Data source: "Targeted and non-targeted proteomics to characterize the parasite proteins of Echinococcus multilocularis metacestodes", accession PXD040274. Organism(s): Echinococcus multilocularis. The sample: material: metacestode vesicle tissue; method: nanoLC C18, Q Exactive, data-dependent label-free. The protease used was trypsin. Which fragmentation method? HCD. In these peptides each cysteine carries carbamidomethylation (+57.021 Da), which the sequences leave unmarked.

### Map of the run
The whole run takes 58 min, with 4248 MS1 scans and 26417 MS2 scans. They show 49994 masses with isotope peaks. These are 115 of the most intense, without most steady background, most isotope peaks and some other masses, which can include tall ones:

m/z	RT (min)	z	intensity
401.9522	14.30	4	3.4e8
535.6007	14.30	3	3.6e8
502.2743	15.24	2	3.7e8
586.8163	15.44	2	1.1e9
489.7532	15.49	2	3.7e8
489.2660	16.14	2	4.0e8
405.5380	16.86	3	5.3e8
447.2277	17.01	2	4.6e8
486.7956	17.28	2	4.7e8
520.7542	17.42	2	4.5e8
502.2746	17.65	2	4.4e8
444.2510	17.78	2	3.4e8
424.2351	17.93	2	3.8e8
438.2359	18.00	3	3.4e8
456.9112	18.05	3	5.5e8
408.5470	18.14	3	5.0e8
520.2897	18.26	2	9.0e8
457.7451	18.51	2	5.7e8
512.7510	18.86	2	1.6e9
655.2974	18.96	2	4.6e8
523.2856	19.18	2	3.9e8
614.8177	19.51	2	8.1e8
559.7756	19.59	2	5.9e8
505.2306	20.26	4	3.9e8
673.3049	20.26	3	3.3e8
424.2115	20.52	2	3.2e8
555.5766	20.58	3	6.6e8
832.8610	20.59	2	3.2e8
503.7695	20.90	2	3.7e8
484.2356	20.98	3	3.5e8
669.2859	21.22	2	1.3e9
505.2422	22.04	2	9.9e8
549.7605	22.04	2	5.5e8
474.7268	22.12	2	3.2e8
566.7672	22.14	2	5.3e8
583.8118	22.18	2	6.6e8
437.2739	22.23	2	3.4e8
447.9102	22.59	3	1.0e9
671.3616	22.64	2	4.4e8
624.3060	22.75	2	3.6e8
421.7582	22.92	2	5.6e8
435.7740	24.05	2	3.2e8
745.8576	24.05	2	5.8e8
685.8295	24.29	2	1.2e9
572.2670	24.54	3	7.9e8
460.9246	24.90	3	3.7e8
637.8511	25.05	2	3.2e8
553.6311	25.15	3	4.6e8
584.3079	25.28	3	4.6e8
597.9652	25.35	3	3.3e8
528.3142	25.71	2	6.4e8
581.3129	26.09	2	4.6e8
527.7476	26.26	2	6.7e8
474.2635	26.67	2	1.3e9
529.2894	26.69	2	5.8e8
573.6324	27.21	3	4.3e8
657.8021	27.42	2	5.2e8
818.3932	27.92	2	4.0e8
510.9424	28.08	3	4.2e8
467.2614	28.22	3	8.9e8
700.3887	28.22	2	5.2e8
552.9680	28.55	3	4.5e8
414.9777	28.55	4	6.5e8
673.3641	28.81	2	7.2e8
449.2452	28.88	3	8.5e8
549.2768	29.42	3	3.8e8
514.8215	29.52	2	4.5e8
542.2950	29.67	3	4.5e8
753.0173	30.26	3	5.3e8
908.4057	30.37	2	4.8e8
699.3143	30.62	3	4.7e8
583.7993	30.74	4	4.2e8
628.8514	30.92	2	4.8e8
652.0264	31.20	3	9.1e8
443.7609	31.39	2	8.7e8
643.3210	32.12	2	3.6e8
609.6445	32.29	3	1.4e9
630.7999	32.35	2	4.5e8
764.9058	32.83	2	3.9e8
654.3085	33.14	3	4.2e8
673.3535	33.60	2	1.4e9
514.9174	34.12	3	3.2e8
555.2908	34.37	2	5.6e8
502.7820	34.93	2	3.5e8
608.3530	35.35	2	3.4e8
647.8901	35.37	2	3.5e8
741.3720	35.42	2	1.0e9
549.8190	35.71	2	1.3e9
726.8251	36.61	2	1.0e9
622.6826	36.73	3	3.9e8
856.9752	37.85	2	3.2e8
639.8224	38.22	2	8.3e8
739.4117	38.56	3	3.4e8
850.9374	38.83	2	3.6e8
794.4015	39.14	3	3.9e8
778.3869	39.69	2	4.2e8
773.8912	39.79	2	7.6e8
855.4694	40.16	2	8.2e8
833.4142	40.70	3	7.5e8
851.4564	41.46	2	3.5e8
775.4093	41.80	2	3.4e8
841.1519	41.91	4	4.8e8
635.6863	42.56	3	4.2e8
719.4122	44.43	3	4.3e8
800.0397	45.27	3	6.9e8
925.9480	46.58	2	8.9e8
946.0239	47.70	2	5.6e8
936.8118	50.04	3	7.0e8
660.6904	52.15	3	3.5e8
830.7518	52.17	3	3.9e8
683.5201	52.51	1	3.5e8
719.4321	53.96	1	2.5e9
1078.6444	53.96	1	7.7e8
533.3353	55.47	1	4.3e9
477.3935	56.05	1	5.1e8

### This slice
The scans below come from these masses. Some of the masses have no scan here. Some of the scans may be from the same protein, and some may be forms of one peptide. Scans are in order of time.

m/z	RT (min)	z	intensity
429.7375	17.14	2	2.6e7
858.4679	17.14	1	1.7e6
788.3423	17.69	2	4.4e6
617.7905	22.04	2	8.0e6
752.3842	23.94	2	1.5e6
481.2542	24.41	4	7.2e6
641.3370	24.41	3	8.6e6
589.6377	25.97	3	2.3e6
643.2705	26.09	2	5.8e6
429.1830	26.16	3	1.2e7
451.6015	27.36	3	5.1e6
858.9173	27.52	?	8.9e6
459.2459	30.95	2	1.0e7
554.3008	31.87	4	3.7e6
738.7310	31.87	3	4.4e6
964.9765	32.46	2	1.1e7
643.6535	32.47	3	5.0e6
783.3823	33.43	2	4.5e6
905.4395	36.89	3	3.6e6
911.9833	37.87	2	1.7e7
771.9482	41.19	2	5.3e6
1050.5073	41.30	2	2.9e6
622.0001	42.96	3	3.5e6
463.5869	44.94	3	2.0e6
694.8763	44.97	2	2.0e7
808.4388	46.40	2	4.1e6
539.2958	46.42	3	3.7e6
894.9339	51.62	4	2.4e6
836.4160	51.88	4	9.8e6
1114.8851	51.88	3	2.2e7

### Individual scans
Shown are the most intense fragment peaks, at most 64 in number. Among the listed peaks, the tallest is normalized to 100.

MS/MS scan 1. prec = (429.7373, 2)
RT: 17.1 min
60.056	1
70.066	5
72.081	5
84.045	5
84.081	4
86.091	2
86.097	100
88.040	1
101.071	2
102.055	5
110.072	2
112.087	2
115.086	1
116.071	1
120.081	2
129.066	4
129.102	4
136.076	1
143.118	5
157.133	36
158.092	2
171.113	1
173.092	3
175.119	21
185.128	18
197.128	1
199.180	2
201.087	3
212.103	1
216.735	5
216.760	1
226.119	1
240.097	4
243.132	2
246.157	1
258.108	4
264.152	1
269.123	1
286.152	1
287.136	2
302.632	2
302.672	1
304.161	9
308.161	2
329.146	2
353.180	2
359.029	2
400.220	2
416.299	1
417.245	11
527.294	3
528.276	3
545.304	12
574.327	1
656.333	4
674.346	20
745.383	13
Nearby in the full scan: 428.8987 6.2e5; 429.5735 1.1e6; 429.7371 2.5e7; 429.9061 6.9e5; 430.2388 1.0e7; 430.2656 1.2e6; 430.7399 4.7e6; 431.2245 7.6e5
Best hit: LAEQIER (99%)
Marked peaks:
  86.097 L/I immonium
  157.133 a2
  175.119 y1
  674.346 y5
  185.128 b2
  745.383 y6
  545.304 y4
  417.245 y3
  304.161 y2
  102.055 E immonium
  84.045 E-H2O immonium
  656.333 y5-H2O
  240.097 int EQ-H2O
  258.108 int EQ
  527.294 y4-H2O
  201.087 int AE
  528.276 y4-NH3
  173.092 int AE-CO
  287.136 y2-NH3
  101.071 Q immonium
  329.146 int AEQ
  158.092 y1-NH3
  400.220 y3-NH3
  112.087 R-NH3 immonium
  243.132 int IE
  264.152 y4-H2O++
  286.152 y2-H2O

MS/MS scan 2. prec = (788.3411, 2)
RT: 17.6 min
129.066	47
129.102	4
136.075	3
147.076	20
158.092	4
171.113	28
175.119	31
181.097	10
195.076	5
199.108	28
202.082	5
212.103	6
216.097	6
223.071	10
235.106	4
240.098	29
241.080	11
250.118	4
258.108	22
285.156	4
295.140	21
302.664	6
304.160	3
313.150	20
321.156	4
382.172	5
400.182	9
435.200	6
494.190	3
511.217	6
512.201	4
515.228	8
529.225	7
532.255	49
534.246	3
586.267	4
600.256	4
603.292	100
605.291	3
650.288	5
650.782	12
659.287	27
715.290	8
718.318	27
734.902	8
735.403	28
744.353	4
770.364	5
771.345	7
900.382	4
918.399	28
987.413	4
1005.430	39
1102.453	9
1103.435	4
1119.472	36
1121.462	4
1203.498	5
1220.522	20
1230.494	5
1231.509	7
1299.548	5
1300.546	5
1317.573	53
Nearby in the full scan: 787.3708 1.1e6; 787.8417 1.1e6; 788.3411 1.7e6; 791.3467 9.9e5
Best hit: EQPTNSEADAPMER at M+1 (99%)
Marked peaks:
  603.292 y5
  1317.573 y12
  532.255 y4
  1005.430 y9
  1119.472 y10
  175.119 y1
  240.098 b2-H2O
  199.108 int PT
  918.399 y8
  171.113 int PT-CO
  718.318 y6
  659.287 y12++
  258.108 b2
  295.140 int PTN-H2O
  1220.522 y11
  313.150 int PTN
  650.782 y12-NH3++
  241.080 b2-NH3
  181.097 int PT-H2O
  1102.453 y10-NH3
  400.182 int PTNS
  515.228 y4-NH3
  529.225 int PTNSE
  771.345 y7-H2O
  435.200 y3
  216.097 int TN
  650.288 y12-H2O++
  1203.498 y11-NH3
  1300.546 y12-NH3
  202.082 int NS
  586.267 y5-NH3
  158.092 y1-NH3
  987.413 y9-H2O
  900.382 y8-H2O
  304.160 y2

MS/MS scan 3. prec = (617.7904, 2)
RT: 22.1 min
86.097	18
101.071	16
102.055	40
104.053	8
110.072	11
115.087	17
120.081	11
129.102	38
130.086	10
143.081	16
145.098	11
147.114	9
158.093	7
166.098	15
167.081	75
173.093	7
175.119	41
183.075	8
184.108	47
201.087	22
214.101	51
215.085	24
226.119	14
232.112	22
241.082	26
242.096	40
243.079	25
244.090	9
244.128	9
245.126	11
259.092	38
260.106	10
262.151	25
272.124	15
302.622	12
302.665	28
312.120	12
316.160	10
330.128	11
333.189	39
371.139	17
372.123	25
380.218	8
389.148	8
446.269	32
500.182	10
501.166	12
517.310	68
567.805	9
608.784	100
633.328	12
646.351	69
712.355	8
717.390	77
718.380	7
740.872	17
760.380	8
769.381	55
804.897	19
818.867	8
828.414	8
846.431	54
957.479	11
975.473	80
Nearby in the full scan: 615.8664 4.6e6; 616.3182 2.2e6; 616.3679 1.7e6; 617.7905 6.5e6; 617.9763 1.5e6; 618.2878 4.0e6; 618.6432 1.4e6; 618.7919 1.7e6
Best hit: QMEEAEALASR (99%)
Marked peaks:
  608.784 precursor-H2O++
  975.473 y9
  717.390 y7
  646.351 y6
  517.310 y5
  846.431 y8
  175.119 y1
  102.055 E immonium
  242.096 b2-H2O
  333.189 y3
  259.092 int EE
  446.269 y4
  241.082 int EE-H2O
  243.079 b2-NH3
  262.151 y2
  372.123 b3-NH3
  201.087 int EA
  232.112 a2
  86.097 L/I immonium
  371.139 b3-H2O
  101.071 a1
  272.124 int AEA
  312.120 int EEA-H2O
  501.166 b4-NH3
  330.128 int EEA
  245.126 y2-NH3
  260.106 b2
  316.160 y3-NH3
  500.182 b4-H2O
  828.414 y8-H2O
  389.148 b3
  183.075 int EA-H2O
  104.053 M immonium
  158.093 y1-NH3
  173.093 int EA-CO

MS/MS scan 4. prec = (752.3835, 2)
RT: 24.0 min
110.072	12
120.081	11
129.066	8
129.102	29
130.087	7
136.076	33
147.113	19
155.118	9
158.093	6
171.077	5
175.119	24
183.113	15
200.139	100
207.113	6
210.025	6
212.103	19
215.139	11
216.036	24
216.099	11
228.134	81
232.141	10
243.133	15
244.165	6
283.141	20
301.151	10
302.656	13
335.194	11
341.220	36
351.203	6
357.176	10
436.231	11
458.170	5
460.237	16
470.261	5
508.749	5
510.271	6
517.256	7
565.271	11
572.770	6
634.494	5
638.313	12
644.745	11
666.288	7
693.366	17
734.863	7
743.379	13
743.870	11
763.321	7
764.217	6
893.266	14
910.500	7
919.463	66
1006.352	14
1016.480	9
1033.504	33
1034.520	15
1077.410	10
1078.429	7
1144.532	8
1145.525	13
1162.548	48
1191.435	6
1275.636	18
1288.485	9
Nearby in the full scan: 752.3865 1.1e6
Best hit: NLIENPEKENFR at M+1 (99%)
Marked peaks:
  200.139 a2
  228.134 b2
  919.463 y7
  1162.548 y9
  341.220 b3
  1033.504 y8
  175.119 y1
  212.103 int NP
  1275.636 y10
  693.366 y5
  460.237 y7++
  243.133 int IE
  743.379 precursor-NH3++
  1145.525 y9-NH3
  638.313 y10++
  120.081 F immonium
  565.271 y4
  215.139 int IE-CO
  436.231 y3
  357.176 int IEN
  1016.480 y8-NH3
  1144.532 y9-H2O
  517.256 y8++
  572.770 y9-H2O++
  158.093 y1-NH3
  470.261 b4
  508.749 y8-NH3++

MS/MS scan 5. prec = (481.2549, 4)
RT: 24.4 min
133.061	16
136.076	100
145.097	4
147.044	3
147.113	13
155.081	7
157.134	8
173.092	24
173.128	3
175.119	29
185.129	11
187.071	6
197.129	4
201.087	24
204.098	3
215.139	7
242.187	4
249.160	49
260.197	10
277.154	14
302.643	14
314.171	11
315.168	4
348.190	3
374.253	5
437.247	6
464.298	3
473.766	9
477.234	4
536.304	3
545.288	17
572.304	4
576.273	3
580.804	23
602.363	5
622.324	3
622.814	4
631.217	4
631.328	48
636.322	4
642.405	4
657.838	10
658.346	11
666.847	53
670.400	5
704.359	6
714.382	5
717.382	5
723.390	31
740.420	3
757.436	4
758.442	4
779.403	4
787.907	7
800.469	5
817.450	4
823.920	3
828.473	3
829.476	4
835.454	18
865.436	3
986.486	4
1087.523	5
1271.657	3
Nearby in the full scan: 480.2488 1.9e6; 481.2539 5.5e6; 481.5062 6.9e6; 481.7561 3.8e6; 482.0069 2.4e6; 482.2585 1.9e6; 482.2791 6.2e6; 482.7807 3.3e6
Best hit: YLAEIATASERDEVAKR (99%)
Marked peaks:
  136.076 Y immonium
  666.847 y12++
  249.160 a2
  631.328 y11++
  723.390 y13++
  175.119 y1
  201.087 int AE
  173.092 int AT
  580.804 y10++
  545.288 y9++
  277.154 b2
  314.171 int LAE
  185.129 int LA
  657.838 y12-H2O++
  157.134 int LA-CO
  787.907 y14++
  155.081 int AT-H2O
  437.247 y7++
  602.363 y5
  717.382 y6
  714.382 y13-H2O++
  374.253 y3
  622.814 y11-NH3++
  145.097 int AT-CO
  477.234 b4
  779.403 y14-NH3++
  572.304 b5-H2O
  348.190 b3
  865.436 b16-H2O++
  622.324 y11-H2O++

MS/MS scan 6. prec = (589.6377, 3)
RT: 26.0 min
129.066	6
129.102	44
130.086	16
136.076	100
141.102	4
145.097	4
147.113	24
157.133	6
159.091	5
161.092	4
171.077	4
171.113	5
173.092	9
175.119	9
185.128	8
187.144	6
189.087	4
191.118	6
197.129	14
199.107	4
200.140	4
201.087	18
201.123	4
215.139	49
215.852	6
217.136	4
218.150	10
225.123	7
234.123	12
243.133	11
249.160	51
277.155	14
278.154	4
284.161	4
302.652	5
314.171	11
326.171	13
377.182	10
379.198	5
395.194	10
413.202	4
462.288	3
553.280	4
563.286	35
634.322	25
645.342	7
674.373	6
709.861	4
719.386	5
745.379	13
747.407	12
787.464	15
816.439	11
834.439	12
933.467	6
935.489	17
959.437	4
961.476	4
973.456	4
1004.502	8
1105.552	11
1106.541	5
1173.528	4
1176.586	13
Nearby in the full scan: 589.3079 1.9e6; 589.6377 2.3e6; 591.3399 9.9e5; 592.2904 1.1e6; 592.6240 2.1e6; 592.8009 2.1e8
Best hit: YLAEIATASERDEVAK at M+1 (99%)
Marked peaks:
  136.076 Y immonium
  249.160 a2
  129.102 y1-H2O
  147.113 y1
  130.086 y1-NH3
  277.155 b2
  745.379 y14++
  1176.586 y11
  314.171 int LAE
  1105.552 y10
  218.150 y2
  1004.502 y9
  645.342 y12++
  933.467 y8
  709.861 y13++
  553.280 y10++
  200.140 y2-H2O
  201.123 y2-NH3

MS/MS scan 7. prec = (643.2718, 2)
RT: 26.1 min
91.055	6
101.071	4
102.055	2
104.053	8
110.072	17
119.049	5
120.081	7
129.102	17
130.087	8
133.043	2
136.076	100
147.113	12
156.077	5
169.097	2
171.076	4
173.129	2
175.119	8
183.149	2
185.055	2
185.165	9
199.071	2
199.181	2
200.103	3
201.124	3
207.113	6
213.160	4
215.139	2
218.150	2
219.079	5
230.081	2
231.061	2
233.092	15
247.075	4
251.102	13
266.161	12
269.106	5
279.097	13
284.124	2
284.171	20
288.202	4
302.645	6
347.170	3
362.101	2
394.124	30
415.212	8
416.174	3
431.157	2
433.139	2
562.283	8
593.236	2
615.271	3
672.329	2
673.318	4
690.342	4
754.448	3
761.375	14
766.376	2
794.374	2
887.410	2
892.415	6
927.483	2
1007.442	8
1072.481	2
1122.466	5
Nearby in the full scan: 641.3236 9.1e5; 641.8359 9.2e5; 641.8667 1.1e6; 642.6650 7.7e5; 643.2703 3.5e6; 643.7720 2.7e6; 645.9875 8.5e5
Best hit: YDDMAQFMHK (99%)
Marked peaks:
  136.076 Y immonium
  394.124 b3
  284.171 y2
  110.072 H immonium
  129.102 y1-H2O
  761.375 y6
  251.102 a2
  279.097 b2
  266.161 y2-H2O
  147.113 y1
  562.283 y4
  1007.442 y8
  130.087 y1-NH3
  415.212 y3
  104.053 M immonium
  120.081 F immonium
  892.415 y7
  269.106 int MH
  1122.466 y9
  219.079 int DM-CO
  673.318 y5-NH3
  690.342 y5
  247.075 int DM
  101.071 Q immonium
  347.170 int AQF
  200.103 int AQ
  416.174 int FMH
  362.101 int DDM
  231.061 int DD
  433.139 int DDMA

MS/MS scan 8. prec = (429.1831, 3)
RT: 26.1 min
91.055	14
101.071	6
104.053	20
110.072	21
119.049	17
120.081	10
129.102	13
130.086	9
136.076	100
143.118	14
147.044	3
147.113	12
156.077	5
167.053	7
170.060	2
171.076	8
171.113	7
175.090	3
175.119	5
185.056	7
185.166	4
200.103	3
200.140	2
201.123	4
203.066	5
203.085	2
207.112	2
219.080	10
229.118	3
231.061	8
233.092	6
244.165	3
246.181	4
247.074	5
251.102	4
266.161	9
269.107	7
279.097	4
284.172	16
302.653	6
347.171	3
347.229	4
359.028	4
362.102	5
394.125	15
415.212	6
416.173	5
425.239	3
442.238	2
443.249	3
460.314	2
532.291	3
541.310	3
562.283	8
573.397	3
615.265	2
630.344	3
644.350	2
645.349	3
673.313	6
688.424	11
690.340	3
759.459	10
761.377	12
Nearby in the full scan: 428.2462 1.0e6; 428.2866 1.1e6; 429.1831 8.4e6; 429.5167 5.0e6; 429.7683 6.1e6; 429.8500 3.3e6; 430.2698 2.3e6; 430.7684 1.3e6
The same neutral mass as scan 7, at another charge and at about the same time. Shared peaks include that scan's b2, b3, y1, y2, y3, y4, y5 and y6.
Best hit: YDDMAQFMHK (99%)
Marked peaks:
  136.076 Y immonium
  110.072 H immonium
  104.053 M immonium
  284.172 y2
  394.125 b3
  129.102 y1-H2O
  147.113 y1
  761.377 y6
  120.081 F immonium
  219.080 int DM-CO
  266.161 y2-H2O
  130.086 y1-NH3
  231.061 int DD
  562.283 y4
  269.107 int MH
  673.313 y5-NH3
  415.212 y3
  101.071 Q immonium
  362.102 int DDM
  247.074 int DM
  416.173 int FMH
  203.066 int DD-CO
  279.097 b2
  251.102 a2
  690.340 y5
  347.171 int AQF
  175.090 int MA-CO
  200.103 int AQ
  203.085 int MA
Looks chimeric with: VADILTVK (2+, m/z 429.77): b2 171.113, y2 246.181, y3 347.229, y4 460.314, y5 573.397, y6 688.424, y7 759.459

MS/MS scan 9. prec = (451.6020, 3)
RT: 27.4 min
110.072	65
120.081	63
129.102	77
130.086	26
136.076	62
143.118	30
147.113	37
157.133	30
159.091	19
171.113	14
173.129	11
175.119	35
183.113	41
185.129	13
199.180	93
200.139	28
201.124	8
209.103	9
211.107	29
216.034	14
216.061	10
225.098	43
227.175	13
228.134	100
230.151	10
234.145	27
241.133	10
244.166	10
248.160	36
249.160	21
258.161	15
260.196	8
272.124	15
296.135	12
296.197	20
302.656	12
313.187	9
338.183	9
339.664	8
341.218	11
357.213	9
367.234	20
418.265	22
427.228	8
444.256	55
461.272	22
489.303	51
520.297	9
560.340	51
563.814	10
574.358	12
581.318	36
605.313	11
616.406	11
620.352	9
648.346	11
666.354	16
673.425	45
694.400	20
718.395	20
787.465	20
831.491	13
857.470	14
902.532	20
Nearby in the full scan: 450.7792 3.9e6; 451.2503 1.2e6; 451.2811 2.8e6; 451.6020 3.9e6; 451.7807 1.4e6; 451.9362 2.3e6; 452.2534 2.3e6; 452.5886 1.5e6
Best hit: LISHAGSLINLSK (99%)
Marked peaks:
  199.180 a2
  129.102 y1-H2O
  110.072 H immonium
  147.113 y1
  234.145 y2
  130.086 y1-NH3
  461.272 y4
  902.532 y9
  296.197 b3-H2O
  666.354 b7
  227.175 b2
  831.491 y8
  574.358 y5
  296.135 int SHA
  648.346 b7-H2O
  341.218 int LIN
  563.814 y11++
  338.183 int ISH
  620.352 y12++
  520.297 y10++

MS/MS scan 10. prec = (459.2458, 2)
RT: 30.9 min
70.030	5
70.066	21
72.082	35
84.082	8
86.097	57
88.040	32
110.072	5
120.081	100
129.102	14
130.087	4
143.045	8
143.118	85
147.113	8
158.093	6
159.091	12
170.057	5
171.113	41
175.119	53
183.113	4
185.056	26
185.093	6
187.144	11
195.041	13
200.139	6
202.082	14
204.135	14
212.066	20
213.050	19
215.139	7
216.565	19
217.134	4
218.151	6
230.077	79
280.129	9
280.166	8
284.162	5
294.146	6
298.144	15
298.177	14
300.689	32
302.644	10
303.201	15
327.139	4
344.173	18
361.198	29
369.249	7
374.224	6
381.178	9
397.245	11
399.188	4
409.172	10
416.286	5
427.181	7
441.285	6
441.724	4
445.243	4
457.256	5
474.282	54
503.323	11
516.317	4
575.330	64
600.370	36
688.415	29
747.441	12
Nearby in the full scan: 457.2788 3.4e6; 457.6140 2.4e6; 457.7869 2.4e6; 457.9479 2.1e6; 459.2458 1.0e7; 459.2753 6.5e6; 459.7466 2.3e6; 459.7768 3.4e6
Best hit: DNLTLWR (99%)
Marked peaks:
  230.077 b2
  575.330 y4
  86.097 L/I immonium
  474.282 y3
  175.119 y1
  88.040 a1
  688.415 y5
  361.198 y2
  212.066 b2-H2O
  213.050 b2-NH3
  344.173 y2-NH3
  202.082 a2
  159.091 W immonium
  187.144 int LT-CO
  215.139 int LT
  427.181 b4-NH3
  158.093 y1-NH3
  457.256 y3-NH3

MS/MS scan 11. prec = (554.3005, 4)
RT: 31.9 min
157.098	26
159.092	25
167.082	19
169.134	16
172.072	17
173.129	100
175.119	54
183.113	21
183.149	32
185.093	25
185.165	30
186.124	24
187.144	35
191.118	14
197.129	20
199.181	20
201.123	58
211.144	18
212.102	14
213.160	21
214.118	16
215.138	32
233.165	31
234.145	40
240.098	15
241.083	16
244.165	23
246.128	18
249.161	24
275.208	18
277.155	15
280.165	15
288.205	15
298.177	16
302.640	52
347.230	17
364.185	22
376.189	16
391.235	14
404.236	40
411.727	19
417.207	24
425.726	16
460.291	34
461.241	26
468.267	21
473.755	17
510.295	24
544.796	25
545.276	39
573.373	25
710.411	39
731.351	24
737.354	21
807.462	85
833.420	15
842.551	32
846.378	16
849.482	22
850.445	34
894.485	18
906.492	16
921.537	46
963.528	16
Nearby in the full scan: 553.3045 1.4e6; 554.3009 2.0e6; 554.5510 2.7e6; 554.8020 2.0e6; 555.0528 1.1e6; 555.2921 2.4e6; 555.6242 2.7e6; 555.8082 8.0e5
Best hit: HKLEDNLLVNGSSPSLYISK (90%)
Marked peaks:
  807.462 y7
  234.145 y2
  404.236 y7++
  710.411 y6
  850.445 b7
  461.241 int PSLY
  510.295 y4
  364.185 int SLY
  737.354 b6
  473.755 b8-NH3++
  347.230 y3
  298.177 int PSL
  963.528 b8
  425.726 b7++
  833.420 b7-NH3
  280.165 int PSL-H2O

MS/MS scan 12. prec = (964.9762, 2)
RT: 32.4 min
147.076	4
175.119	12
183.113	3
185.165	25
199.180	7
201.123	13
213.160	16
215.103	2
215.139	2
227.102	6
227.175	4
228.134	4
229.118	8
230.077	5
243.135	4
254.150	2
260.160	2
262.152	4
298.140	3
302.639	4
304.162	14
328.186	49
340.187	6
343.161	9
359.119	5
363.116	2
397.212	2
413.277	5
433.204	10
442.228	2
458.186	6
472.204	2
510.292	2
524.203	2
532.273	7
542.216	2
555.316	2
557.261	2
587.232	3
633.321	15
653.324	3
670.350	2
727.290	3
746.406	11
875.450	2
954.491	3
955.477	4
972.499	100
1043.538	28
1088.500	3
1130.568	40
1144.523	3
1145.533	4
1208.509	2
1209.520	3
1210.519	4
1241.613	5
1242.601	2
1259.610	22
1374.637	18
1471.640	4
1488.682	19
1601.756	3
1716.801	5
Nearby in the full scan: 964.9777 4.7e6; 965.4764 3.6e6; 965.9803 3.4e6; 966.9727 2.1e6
Best hit: IVDLNDESAPELTVEER (99%)
Marked peaks:
  972.499 y8
  328.186 b3
  1130.568 y10
  1043.538 y9
  185.165 a2
  1259.610 y11
  1488.682 y13
  1374.637 y12
  213.160 b2
  633.321 y5
  304.162 y2
  201.123 int TV
  175.119 y1
  746.406 y6
  433.204 y3
  343.161 int DLN
  229.118 int DL
  532.273 y4
  458.186 int DLND
  340.187 int PEL
  227.102 int PE
  1241.613 y11-H2O
  230.077 int ND
  1716.801 y15
  359.119 int NDE
  243.135 int EL
  228.134 int LN
  955.477 y8-NH3
  1601.756 y14
  183.113 int TV-H2O
  954.491 y8-H2O
  298.140 int APE
  215.103 int VD
  875.450 y7
  472.204 int LNDE
  442.228 int VDLN
  555.316 b5
  215.139 int LT

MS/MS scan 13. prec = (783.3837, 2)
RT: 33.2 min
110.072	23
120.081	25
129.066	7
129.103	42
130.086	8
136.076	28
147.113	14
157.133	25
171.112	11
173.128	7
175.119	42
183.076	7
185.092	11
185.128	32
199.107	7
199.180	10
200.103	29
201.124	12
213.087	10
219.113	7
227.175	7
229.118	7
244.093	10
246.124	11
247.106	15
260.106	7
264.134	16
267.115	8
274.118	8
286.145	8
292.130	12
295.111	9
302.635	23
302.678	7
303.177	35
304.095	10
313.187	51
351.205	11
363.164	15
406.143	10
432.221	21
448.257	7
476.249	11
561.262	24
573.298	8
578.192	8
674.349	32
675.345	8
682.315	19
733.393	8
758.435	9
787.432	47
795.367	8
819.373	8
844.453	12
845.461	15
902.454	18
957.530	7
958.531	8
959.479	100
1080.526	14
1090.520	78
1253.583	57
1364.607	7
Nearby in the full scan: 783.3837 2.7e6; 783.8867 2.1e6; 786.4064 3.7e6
Best hit: IAQYMGDILEEQR (99%)
Marked peaks:
  959.479 y8
  1090.520 y9
  1253.583 y10
  313.187 b3
  787.432 y6
  175.119 y1
  303.177 y2
  674.349 y5
  185.128 b2
  200.103 int AQ
  136.076 Y immonium
  157.133 a2
  561.262 y4
  432.221 y3
  682.315 y11-H2O++
  902.454 y7
  264.134 int QY-CO
  363.164 int AQY
  201.124 int DI-CO
  292.130 int QY
  476.249 b4
  304.095 int MGD
  199.180 int IL-CO
  295.111 int YM
  267.115 int YM-CO
  448.257 a4
  227.175 int IL
  1364.607 y11-NH3
  229.118 int DI

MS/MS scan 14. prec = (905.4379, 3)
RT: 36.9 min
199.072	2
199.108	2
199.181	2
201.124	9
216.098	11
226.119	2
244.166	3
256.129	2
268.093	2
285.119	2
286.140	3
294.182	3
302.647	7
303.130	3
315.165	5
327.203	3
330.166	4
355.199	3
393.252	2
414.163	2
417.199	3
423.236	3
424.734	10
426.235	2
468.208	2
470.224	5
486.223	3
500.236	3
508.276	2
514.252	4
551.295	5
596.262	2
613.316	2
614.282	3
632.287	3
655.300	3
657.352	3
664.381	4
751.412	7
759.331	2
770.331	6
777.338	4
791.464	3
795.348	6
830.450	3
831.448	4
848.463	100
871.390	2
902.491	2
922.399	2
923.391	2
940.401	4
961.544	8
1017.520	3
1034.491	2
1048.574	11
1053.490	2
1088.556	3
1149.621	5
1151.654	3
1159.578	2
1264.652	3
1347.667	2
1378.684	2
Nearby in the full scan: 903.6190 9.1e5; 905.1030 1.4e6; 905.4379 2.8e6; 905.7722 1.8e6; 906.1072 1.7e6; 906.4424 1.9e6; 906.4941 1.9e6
Best hit: SIESSQYPTGVDANDTSIPSIQTFR at M+1 (99%)
Marked peaks:
  848.463 y7
  216.098 int SQ
  1048.574 y9
  424.734 y7++
  201.124 b2
  961.544 y8
  751.412 y6
  795.348 b7
  551.295 y4
  470.224 int PTGVD
  1149.621 y10
  330.166 b3
  831.448 y7-NH3
  777.338 b7-H2O
  664.381 y5
  1264.652 y11
  632.287 b6
  286.140 int VDA
  423.236 y3
  417.199 b4
  355.199 int PTGV
  614.282 b6-H2O
  486.223 b5-H2O
  303.130 int SSQ
  830.450 y7-H2O
  199.108 int PT
  285.119 int SSQ-H2O
  1378.684 y12
  426.235 int PSIQ
  256.129 int PTG

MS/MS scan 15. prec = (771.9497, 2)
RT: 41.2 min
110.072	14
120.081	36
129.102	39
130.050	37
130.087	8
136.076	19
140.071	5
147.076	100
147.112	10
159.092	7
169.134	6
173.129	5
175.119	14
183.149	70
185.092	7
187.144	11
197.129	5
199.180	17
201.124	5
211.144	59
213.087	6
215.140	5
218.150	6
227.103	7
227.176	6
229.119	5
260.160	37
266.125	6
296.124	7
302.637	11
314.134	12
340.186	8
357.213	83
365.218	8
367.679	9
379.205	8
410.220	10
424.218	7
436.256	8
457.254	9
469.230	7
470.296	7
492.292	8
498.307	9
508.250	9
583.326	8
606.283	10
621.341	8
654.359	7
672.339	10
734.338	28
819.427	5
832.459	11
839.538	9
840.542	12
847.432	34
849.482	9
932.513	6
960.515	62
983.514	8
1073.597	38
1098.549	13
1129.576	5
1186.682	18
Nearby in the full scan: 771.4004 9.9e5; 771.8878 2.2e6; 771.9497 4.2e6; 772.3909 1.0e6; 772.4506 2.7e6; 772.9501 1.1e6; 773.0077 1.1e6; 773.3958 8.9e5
Best hit: LLPELEHQIIPLQ (99%)
Marked peaks:
  147.076 y1
  357.213 y3
  183.149 int LP-CO
  960.515 b8
  211.144 int LP
  1073.597 b9
  130.050 y1-NH3
  260.160 y2
  1186.682 b10
  199.180 a2
  110.072 H immonium
  832.459 b7
  508.250 int LEHQ
  492.292 int HQII
  340.186 y3-NH3
  469.230 int PELE
  227.103 int PE
  470.296 y4
  227.176 b2
  266.125 int HQ

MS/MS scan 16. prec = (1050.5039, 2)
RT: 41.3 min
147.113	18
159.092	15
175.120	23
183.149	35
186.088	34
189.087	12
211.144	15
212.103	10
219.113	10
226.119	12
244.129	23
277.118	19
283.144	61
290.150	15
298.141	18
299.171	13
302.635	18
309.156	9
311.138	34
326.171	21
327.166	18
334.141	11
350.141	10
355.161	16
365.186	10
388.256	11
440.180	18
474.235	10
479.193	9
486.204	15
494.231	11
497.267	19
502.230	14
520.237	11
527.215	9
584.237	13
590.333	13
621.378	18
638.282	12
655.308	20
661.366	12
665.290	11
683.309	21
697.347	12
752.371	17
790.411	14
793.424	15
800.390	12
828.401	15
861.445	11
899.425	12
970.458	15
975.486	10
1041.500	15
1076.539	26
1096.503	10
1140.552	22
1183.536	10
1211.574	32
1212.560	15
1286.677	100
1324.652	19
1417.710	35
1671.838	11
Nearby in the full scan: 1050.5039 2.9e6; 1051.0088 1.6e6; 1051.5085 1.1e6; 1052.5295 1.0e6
Best hit: YFESGVMPITNAEAMAAAVK (90%)
Marked peaks:
  1286.677 y13
  283.144 a2
  1417.710 y14
  311.138 b2
  1076.539 y11
  244.129 int SGV
  683.309 b6
  655.308 a6
  497.267 int PITNA
  147.113 y1
  440.180 b3
  1041.500 precursor-H2O++
  790.411 y8
  584.237 b5
  590.333 y6
  661.366 y7
  226.119 int SGV-H2O
  388.256 y4
  861.445 y9
  665.290 b6-H2O
  975.486 y10
  527.215 b4

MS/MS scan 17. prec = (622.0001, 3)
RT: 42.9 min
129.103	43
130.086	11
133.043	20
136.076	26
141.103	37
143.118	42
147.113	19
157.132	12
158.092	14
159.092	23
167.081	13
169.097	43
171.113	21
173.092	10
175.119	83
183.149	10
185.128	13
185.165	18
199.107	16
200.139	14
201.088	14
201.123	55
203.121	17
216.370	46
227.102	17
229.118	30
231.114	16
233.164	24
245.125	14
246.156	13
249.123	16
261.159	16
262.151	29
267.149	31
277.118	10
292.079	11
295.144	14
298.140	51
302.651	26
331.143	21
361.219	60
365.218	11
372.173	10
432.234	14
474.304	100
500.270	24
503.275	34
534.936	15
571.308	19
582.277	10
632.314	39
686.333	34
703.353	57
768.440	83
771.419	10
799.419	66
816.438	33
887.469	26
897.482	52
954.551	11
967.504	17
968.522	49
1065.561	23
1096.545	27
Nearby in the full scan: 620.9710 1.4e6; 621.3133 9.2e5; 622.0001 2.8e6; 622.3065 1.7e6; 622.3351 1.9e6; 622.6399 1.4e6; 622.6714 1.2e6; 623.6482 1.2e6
Best hit: DLAKEELPAEFFLVSR (99%)
Marked peaks:
  474.304 y4
  175.119 y1
  768.440 y6
  799.419 b7
  361.219 y3
  201.123 a2
  897.482 y7
  298.140 int PAE
  968.522 y8
  169.097 int PA
  141.103 int PA-CO
  686.333 b6
  267.149 int FF-CO
  229.118 b2
  262.151 y2
  1096.545 b10
  233.164 int FL-CO
  500.270 int KEEL
  967.504 b9
  249.123 int EF-CO
  261.159 int FL
  245.125 y2-NH3
  200.139 int AK
  295.144 int FF
  201.088 int AE
  158.092 y1-NH3
  185.128 int LA
  157.132 int LA-CO
  173.092 int AE-CO
  277.118 int EF
  771.419 a7
Looks chimeric with: AVCMLSNTTAIAEAWAR (3+, m/z 622.31): b2 171.113, y2 246.156, b3 331.143, y3 432.234, y4 503.275, y5 632.314, y6 703.353, y7 816.438, y8 887.469

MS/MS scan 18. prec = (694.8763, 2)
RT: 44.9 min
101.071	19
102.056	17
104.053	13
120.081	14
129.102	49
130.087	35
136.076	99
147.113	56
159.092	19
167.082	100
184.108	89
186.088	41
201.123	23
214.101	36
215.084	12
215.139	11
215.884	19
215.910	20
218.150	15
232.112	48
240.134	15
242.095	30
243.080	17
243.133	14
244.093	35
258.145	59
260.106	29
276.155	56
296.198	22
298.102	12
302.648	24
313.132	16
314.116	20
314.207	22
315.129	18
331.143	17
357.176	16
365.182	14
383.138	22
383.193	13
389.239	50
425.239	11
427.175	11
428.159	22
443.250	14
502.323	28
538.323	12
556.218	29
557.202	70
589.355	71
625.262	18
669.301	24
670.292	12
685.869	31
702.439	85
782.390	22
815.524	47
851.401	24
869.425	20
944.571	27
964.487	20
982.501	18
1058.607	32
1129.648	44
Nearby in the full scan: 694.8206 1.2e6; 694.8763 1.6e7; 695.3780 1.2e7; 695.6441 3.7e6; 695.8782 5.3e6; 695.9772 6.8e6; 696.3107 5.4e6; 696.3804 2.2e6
Best hit: QMANEILSLLEK (99%)
Marked peaks:
  702.439 y6
  589.355 y5
  557.202 b5-NH3
  258.145 y2-H2O
  276.155 y2
  147.113 y1
  389.239 y3
  129.102 y1-H2O
  232.112 a2
  815.524 y7
  1129.648 y10
  186.088 int AN
  244.093 int NE
  130.087 y1-NH3
  1058.607 y9
  685.869 precursor-H2O++
  242.095 b2-H2O
  260.106 b2
  556.218 b5-H2O
  502.323 y4
  944.571 y8
  669.301 b6-H2O
  201.123 int LS
  314.207 int ILS
  428.159 b4-NH3
  296.198 int ILS-H2O
  782.390 b7-H2O
  869.425 b8-H2O
  314.116 b3-NH3
  101.071 a1
  315.129 int ANE
  982.501 b9-H2O
  243.080 b2-NH3
  331.143 b3
  102.056 E immonium
  357.176 int NEI
  313.132 b3-H2O
  443.250 int EILS
  243.133 int EI
  104.053 M immonium
  670.292 b6-NH3
  215.139 int EI-CO
  427.175 b4-H2O

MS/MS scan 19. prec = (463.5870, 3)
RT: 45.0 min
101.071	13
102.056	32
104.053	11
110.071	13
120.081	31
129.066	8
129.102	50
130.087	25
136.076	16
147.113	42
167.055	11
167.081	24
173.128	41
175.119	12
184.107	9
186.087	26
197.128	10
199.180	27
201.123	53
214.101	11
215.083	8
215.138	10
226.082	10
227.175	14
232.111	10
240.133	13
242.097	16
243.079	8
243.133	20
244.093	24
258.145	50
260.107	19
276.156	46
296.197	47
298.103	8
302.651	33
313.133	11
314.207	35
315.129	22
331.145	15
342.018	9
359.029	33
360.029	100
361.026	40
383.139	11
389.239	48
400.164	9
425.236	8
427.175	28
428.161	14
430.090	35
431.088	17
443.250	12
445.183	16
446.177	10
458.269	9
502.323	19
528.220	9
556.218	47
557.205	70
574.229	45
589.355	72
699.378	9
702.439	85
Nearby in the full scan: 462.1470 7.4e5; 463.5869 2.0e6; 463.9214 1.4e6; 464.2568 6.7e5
Same neutral mass as scan 18, in a different charge state and at about the same time. Recurring here: scan 18's b2, b3, y1, y2, y3, y4, y5 and y6.
Best hit: QMANEILSLLEK (99%)
Marked peaks:
  702.439 y6
  589.355 y5
  557.205 b5-NH3
  201.123 int LS
  129.102 y1-H2O
  258.145 y2-H2O
  389.239 y3
  556.218 b5-H2O
  296.197 int ILS-H2O
  276.156 y2
  574.229 b5
  147.113 y1
  173.128 int LS-CO
  314.207 int ILS
  102.056 E immonium
  427.175 b4-H2O
  199.180 int IL-CO
  186.087 int AN
  130.087 y1-NH3
  244.093 int NE
  315.129 int ANE
  243.133 int EI
  260.107 b2
  502.323 y4
  445.183 b4
  242.097 b2-H2O
  331.145 b3
  227.175 int IL
  428.161 b4-NH3
  101.071 a1
  443.250 int EILS
  104.053 M immonium
  313.133 b3-H2O
  226.082 int NE-H2O
  232.111 a2
  215.138 int EI-CO
  243.079 b2-NH3

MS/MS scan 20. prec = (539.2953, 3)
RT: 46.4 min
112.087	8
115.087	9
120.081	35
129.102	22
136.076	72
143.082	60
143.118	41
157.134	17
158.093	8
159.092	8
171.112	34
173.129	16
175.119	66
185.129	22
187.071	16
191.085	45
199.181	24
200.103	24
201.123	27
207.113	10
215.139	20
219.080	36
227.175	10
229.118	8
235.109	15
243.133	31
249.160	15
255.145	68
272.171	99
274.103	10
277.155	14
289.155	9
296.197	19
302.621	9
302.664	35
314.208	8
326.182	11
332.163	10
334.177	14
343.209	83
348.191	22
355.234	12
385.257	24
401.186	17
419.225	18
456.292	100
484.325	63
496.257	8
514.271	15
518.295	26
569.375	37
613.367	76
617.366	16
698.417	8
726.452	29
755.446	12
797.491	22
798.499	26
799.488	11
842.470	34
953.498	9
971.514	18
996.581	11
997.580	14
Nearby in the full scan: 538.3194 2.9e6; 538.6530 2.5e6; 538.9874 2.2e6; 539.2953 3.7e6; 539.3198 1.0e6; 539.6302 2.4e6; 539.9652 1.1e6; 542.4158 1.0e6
Best hit: SMLSLLESGELIAPR (99%)
Marked peaks:
  456.292 y4
  272.171 y2
  343.209 y3
  255.145 y2-NH3
  175.119 y1
  191.085 a2
  569.375 y5
  219.080 b2
  842.470 y8
  296.197 int LSL-H2O
  971.514 y9
  401.186 b4-H2O
  514.271 b5-H2O
  755.446 y7
  326.182 y3-NH3
  332.163 b3
  274.103 int ESG
  953.498 y9-H2O
  158.093 y1-NH3
  698.417 y6
  112.087 R-NH3 immonium
  314.208 int LSL
Looks chimeric with: VAYLAVAQALEVIPR (3+, m/z 538.32): b2 171.112, b3 334.177, y3 385.257, y4 484.325, b5 518.295, y5 613.367, b6 617.366, y6 726.452, y7 797.491, y9 996.581

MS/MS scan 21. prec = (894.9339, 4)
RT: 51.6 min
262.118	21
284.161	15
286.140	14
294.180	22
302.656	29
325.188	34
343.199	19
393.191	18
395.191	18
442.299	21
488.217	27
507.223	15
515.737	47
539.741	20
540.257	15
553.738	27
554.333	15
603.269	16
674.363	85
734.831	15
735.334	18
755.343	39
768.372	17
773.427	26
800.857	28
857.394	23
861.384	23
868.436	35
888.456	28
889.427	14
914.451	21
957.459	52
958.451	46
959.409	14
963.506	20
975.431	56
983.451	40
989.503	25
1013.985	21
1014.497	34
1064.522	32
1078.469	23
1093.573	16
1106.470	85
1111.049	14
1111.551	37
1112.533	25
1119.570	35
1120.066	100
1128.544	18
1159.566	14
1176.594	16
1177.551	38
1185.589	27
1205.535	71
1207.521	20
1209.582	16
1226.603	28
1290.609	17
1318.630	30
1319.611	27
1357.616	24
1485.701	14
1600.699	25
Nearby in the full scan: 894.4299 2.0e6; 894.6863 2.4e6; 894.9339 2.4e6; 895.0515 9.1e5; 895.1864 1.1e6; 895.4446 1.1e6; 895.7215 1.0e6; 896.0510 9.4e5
Best hit: FNVNRDDNMVIQTISLLDQMDKDINTFSMR at M+3 (90%); or FNVNRDDNMVIQ(deam)TISLLDQMDKDINTFSMR at M+2 (10%)
Marked peaks (best match):
  1120.066 y19-H2O++ iso1
  1106.470 b9
  1205.535 b10
  975.431 b8
  957.459 y16++
  983.451 y8
  755.343 y6
  1111.551 y9
  1119.570 y19-H2O++
  868.436 y7
  325.188 int IQT-H2O
  1064.522 y18++
  1318.630 b11
  1226.603 y10
  800.857 y13++
  553.738 b9++
  488.217 b8++
  1600.699 y13
  1357.616 y11
  861.384 b7
  857.394 y14++
  1078.469 a9
  1013.985 y17++
  262.118 b2
  343.199 int IQT
  393.191 y3
  1128.544 y19++
  735.334 y12-NH3++ iso1
  1176.594 y20-NH3++
  603.269 b10++
  540.257 y4
  734.831 y12-NH3++
  1485.701 y12

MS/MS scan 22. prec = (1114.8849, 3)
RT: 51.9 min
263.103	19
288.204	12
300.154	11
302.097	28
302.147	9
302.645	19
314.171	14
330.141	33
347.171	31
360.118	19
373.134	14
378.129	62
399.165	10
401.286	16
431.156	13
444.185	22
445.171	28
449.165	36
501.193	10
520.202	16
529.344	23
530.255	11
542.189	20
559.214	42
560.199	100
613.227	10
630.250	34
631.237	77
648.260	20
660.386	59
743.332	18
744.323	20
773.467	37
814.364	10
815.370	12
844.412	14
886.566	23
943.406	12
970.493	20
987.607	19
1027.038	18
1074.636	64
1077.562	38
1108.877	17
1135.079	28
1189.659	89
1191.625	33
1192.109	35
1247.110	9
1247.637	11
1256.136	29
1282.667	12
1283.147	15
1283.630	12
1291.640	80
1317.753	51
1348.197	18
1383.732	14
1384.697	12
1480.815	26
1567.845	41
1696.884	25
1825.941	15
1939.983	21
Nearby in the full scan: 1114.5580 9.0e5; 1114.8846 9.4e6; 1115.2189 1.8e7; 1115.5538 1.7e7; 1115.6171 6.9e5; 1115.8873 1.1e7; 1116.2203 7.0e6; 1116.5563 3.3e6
Best hit: QAFDDAIAELDTLNEESYKDSTLIMQLLR (99%)
Marked peaks:
  560.199 b5-NH3
  1189.659 y10
  1291.640 y22++
  631.237 b6-NH3
  1074.636 y9
  378.129 int FDD
  660.386 y5
  1317.753 y11
  559.214 b5-H2O
  1567.845 y13
  1077.562 y18++
  773.467 y6
  449.165 int AFDD
  630.250 b6-H2O
  1191.625 y20++
  330.141 b3-NH3
  347.171 b3
  1256.136 y21++
  1135.079 y19++
  302.097 int DDA
  445.171 b4-NH3
  1480.815 y12
  1696.884 y14
  529.344 y4
  886.566 y7
  444.185 b4-H2O
  1939.983 y16
  970.493 y16++
  648.260 b6
  744.323 b7-NH3
  987.607 y8
  263.103 int FD
  1027.038 y17++
  1348.197 y23++
  743.332 b7-H2O
  1108.877 precursor-H2O+++
  401.286 y3
  1825.941 y15
  1283.147 y22-NH3++
  314.171 int IAE
  373.134 int NEE
  1383.732 y24++
  288.204 y2
  943.406 b9-H2O
  1282.667 y22-H2O++
  815.370 b8-NH3
  300.154 int DAI
  1247.637 y21-NH3++
  814.364 b8-H2O
  1247.110 y21-H2O++

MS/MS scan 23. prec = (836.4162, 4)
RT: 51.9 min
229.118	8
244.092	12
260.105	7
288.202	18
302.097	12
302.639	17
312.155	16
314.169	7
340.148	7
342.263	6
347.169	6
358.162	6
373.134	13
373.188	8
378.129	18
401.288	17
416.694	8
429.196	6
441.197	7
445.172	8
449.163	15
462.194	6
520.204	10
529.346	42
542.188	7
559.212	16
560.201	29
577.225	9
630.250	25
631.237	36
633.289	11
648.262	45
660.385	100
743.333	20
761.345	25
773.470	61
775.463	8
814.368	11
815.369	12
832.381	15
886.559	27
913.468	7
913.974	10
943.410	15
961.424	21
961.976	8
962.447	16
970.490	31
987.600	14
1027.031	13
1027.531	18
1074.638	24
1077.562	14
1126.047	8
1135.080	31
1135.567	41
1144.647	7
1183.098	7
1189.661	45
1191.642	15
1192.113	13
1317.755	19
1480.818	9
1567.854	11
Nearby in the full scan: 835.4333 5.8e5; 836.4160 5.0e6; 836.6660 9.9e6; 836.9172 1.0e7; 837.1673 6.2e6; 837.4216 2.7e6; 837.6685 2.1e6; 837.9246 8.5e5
Same neutral mass as scan 22, in a different charge state and at about the same time. The peaks in common include that scan's y10, y11, y12, y13, y16++, y17++, y18++ and y19++.
Best hit: QAFDDAIAELDTLNEESYKDSTLIMQLLR (99%)
Marked peaks:
  660.385 y5
  773.470 y6
  1189.661 y10
  648.262 b6
  529.346 y4
  631.237 b6-NH3
  1135.080 y19++
  970.490 y16++
  560.201 b5-NH3
  886.559 y7
  761.345 b7
  630.250 b6-H2O
  1074.638 y9
  961.424 b9
  743.333 b7-H2O
  1317.755 y11
  1027.531 y17++ iso1
  378.129 int FDD
  288.202 y2
  401.288 y3
  559.212 b5-H2O
  449.163 int AFDD
  832.381 b8
  943.410 b9-H2O
  1077.562 y18++
  987.600 y8
  1027.031 y17++
  373.134 int NEE
  244.092 int NE
  302.097 int DDA
  814.368 b8-H2O
  1567.854 y13
  913.974 y15++ iso1
  577.225 b5
  1480.818 y12
  961.976 y16-NH3++
  445.172 b4-NH3
  229.118 int LD
  373.188 int IMQ
  314.169 int IAE
  340.148 int ELD-H2O
  1183.098 y20-NH3++
  260.105 int MQ
  913.468 y15++
  462.194 b4
  429.196 int AELD
  347.169 b3
  358.162 int ELD

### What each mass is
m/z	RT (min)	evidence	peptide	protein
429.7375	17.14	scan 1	LAEQIER	14-3-3 protein epsilon (A0A087W1V5)
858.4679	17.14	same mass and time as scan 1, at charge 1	LAEQIER	14-3-3 protein epsilon (A0A087W1V5)
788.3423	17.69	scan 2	EQPTNSEADAPMER at M+1	UbxPUB domain containing protein (A0A087W1E0)
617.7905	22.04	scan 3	QMEEAEALASR	UbxPUB domain containing protein (A0A087W1E0)
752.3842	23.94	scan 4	NLIENPEKENFR at M+1	UbxPUB domain containing protein (A0A087W1E0)
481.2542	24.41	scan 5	YLAEIATASERDEVAKR	14-3-3 protein epsilon (A0A087W1V5)
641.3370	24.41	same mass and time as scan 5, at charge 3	YLAEIATASERDEVAKR	14-3-3 protein epsilon (A0A087W1V5)
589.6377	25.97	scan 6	YLAEIATASERDEVAK at M+1	14-3-3 protein epsilon (A0A087W1V5)
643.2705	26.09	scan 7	YDDMAQFMHK	14-3-3 protein epsilon (A0A087W1V5)
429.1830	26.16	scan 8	YDDMAQFMHK	14-3-3 protein epsilon (A0A087W1V5)
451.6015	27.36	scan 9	LISHAGSLINLSK	Nucleolar protein 56 (A0A068Y389)
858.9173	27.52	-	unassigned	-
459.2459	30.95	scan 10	DNLTLWR	14-3-3 protein epsilon (A0A087W1V5)
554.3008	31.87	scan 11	HKLEDNLLVNGSSPSLYISK	V-type proton ATPase subunit C (A0A068YFH0)
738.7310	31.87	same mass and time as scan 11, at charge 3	HKLEDNLLVNGSSPSLYISK	V-type proton ATPase subunit C (A0A068YFH0)
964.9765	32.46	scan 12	IVDLNDESAPELTVEER	14-3-3 protein epsilon (A0A087W1V5)
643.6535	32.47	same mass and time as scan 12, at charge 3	IVDLNDESAPELTVEER	14-3-3 protein epsilon (A0A087W1V5)
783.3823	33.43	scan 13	IAQYMGDILEEQR	V-type proton ATPase subunit C (A0A068YFH0)
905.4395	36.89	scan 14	SIESSQYPTGVDANDTSIPSIQTFR at M+1	UbxPUB domain containing protein (A0A087W1E0)
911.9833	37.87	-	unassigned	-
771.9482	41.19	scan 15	LLPELEHQIIPLQ	UbxPUB domain containing protein (A0A087W1E0)
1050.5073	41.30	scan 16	YFESGVMPITNAEAMAAAVK	Nucleolar protein 56 (A0A068Y389)
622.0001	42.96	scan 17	DLAKEELPAEFFLVSR	UbxPUB domain containing protein (A0A087W1E0)
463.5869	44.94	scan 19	QMANEILSLLEK	14-3-3 protein epsilon (A0A087W1V5)
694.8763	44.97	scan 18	QMANEILSLLEK	14-3-3 protein epsilon (A0A087W1V5)
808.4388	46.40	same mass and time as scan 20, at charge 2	SMLSLLESGELIAPR	UbxPUB domain containing protein (A0A087W1E0)
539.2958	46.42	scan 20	SMLSLLESGELIAPR	UbxPUB domain containing protein (A0A087W1E0)
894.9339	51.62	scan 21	FNVNRDDNMVIQTISLLDQMDKDINTFSMR at M+3	Nucleolar protein 56 (A0A068Y389)
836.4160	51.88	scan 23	QAFDDAIAELDTLNEESYKDSTLIMQLLR	14-3-3 protein epsilon (A0A087W1V5)
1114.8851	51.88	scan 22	QAFDDAIAELDTLNEESYKDSTLIMQLLR	14-3-3 protein epsilon (A0A087W1V5)

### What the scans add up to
- Scans 1, 5, 6, 7, 8, 10, 12, 18, 19, 22 and 23: 8 peptides of 14-3-3 protein epsilon (EmuJ_000231300, A0A087W1V5). These scans cover residues 16-49, 99-110, 135-151 and 201-236 of its 295 residues.
- Scans 2, 3, 4, 14, 15, 17 and 20: 7 peptides of UbxPUB domain containing protein (EmuJ_000221200, A0A087W1E0). These scans cover residues 90-100, 163-187, 200-211, 242-255, 273-287, 304-319 and 462-474 of its 474 residues.
- Scans 9, 16 and 21: 3 peptides of Nucleolar protein 56 (A0A068Y389). These scans cover residues 163-192, 312-324 and 411-430 of its 568 residues.
- Scans 11 and 13: 2 peptides of V-type proton ATPase subunit C (EmuJ_000977100, A0A068YFH0). These scans cover residues 73-105 of its 382 residues.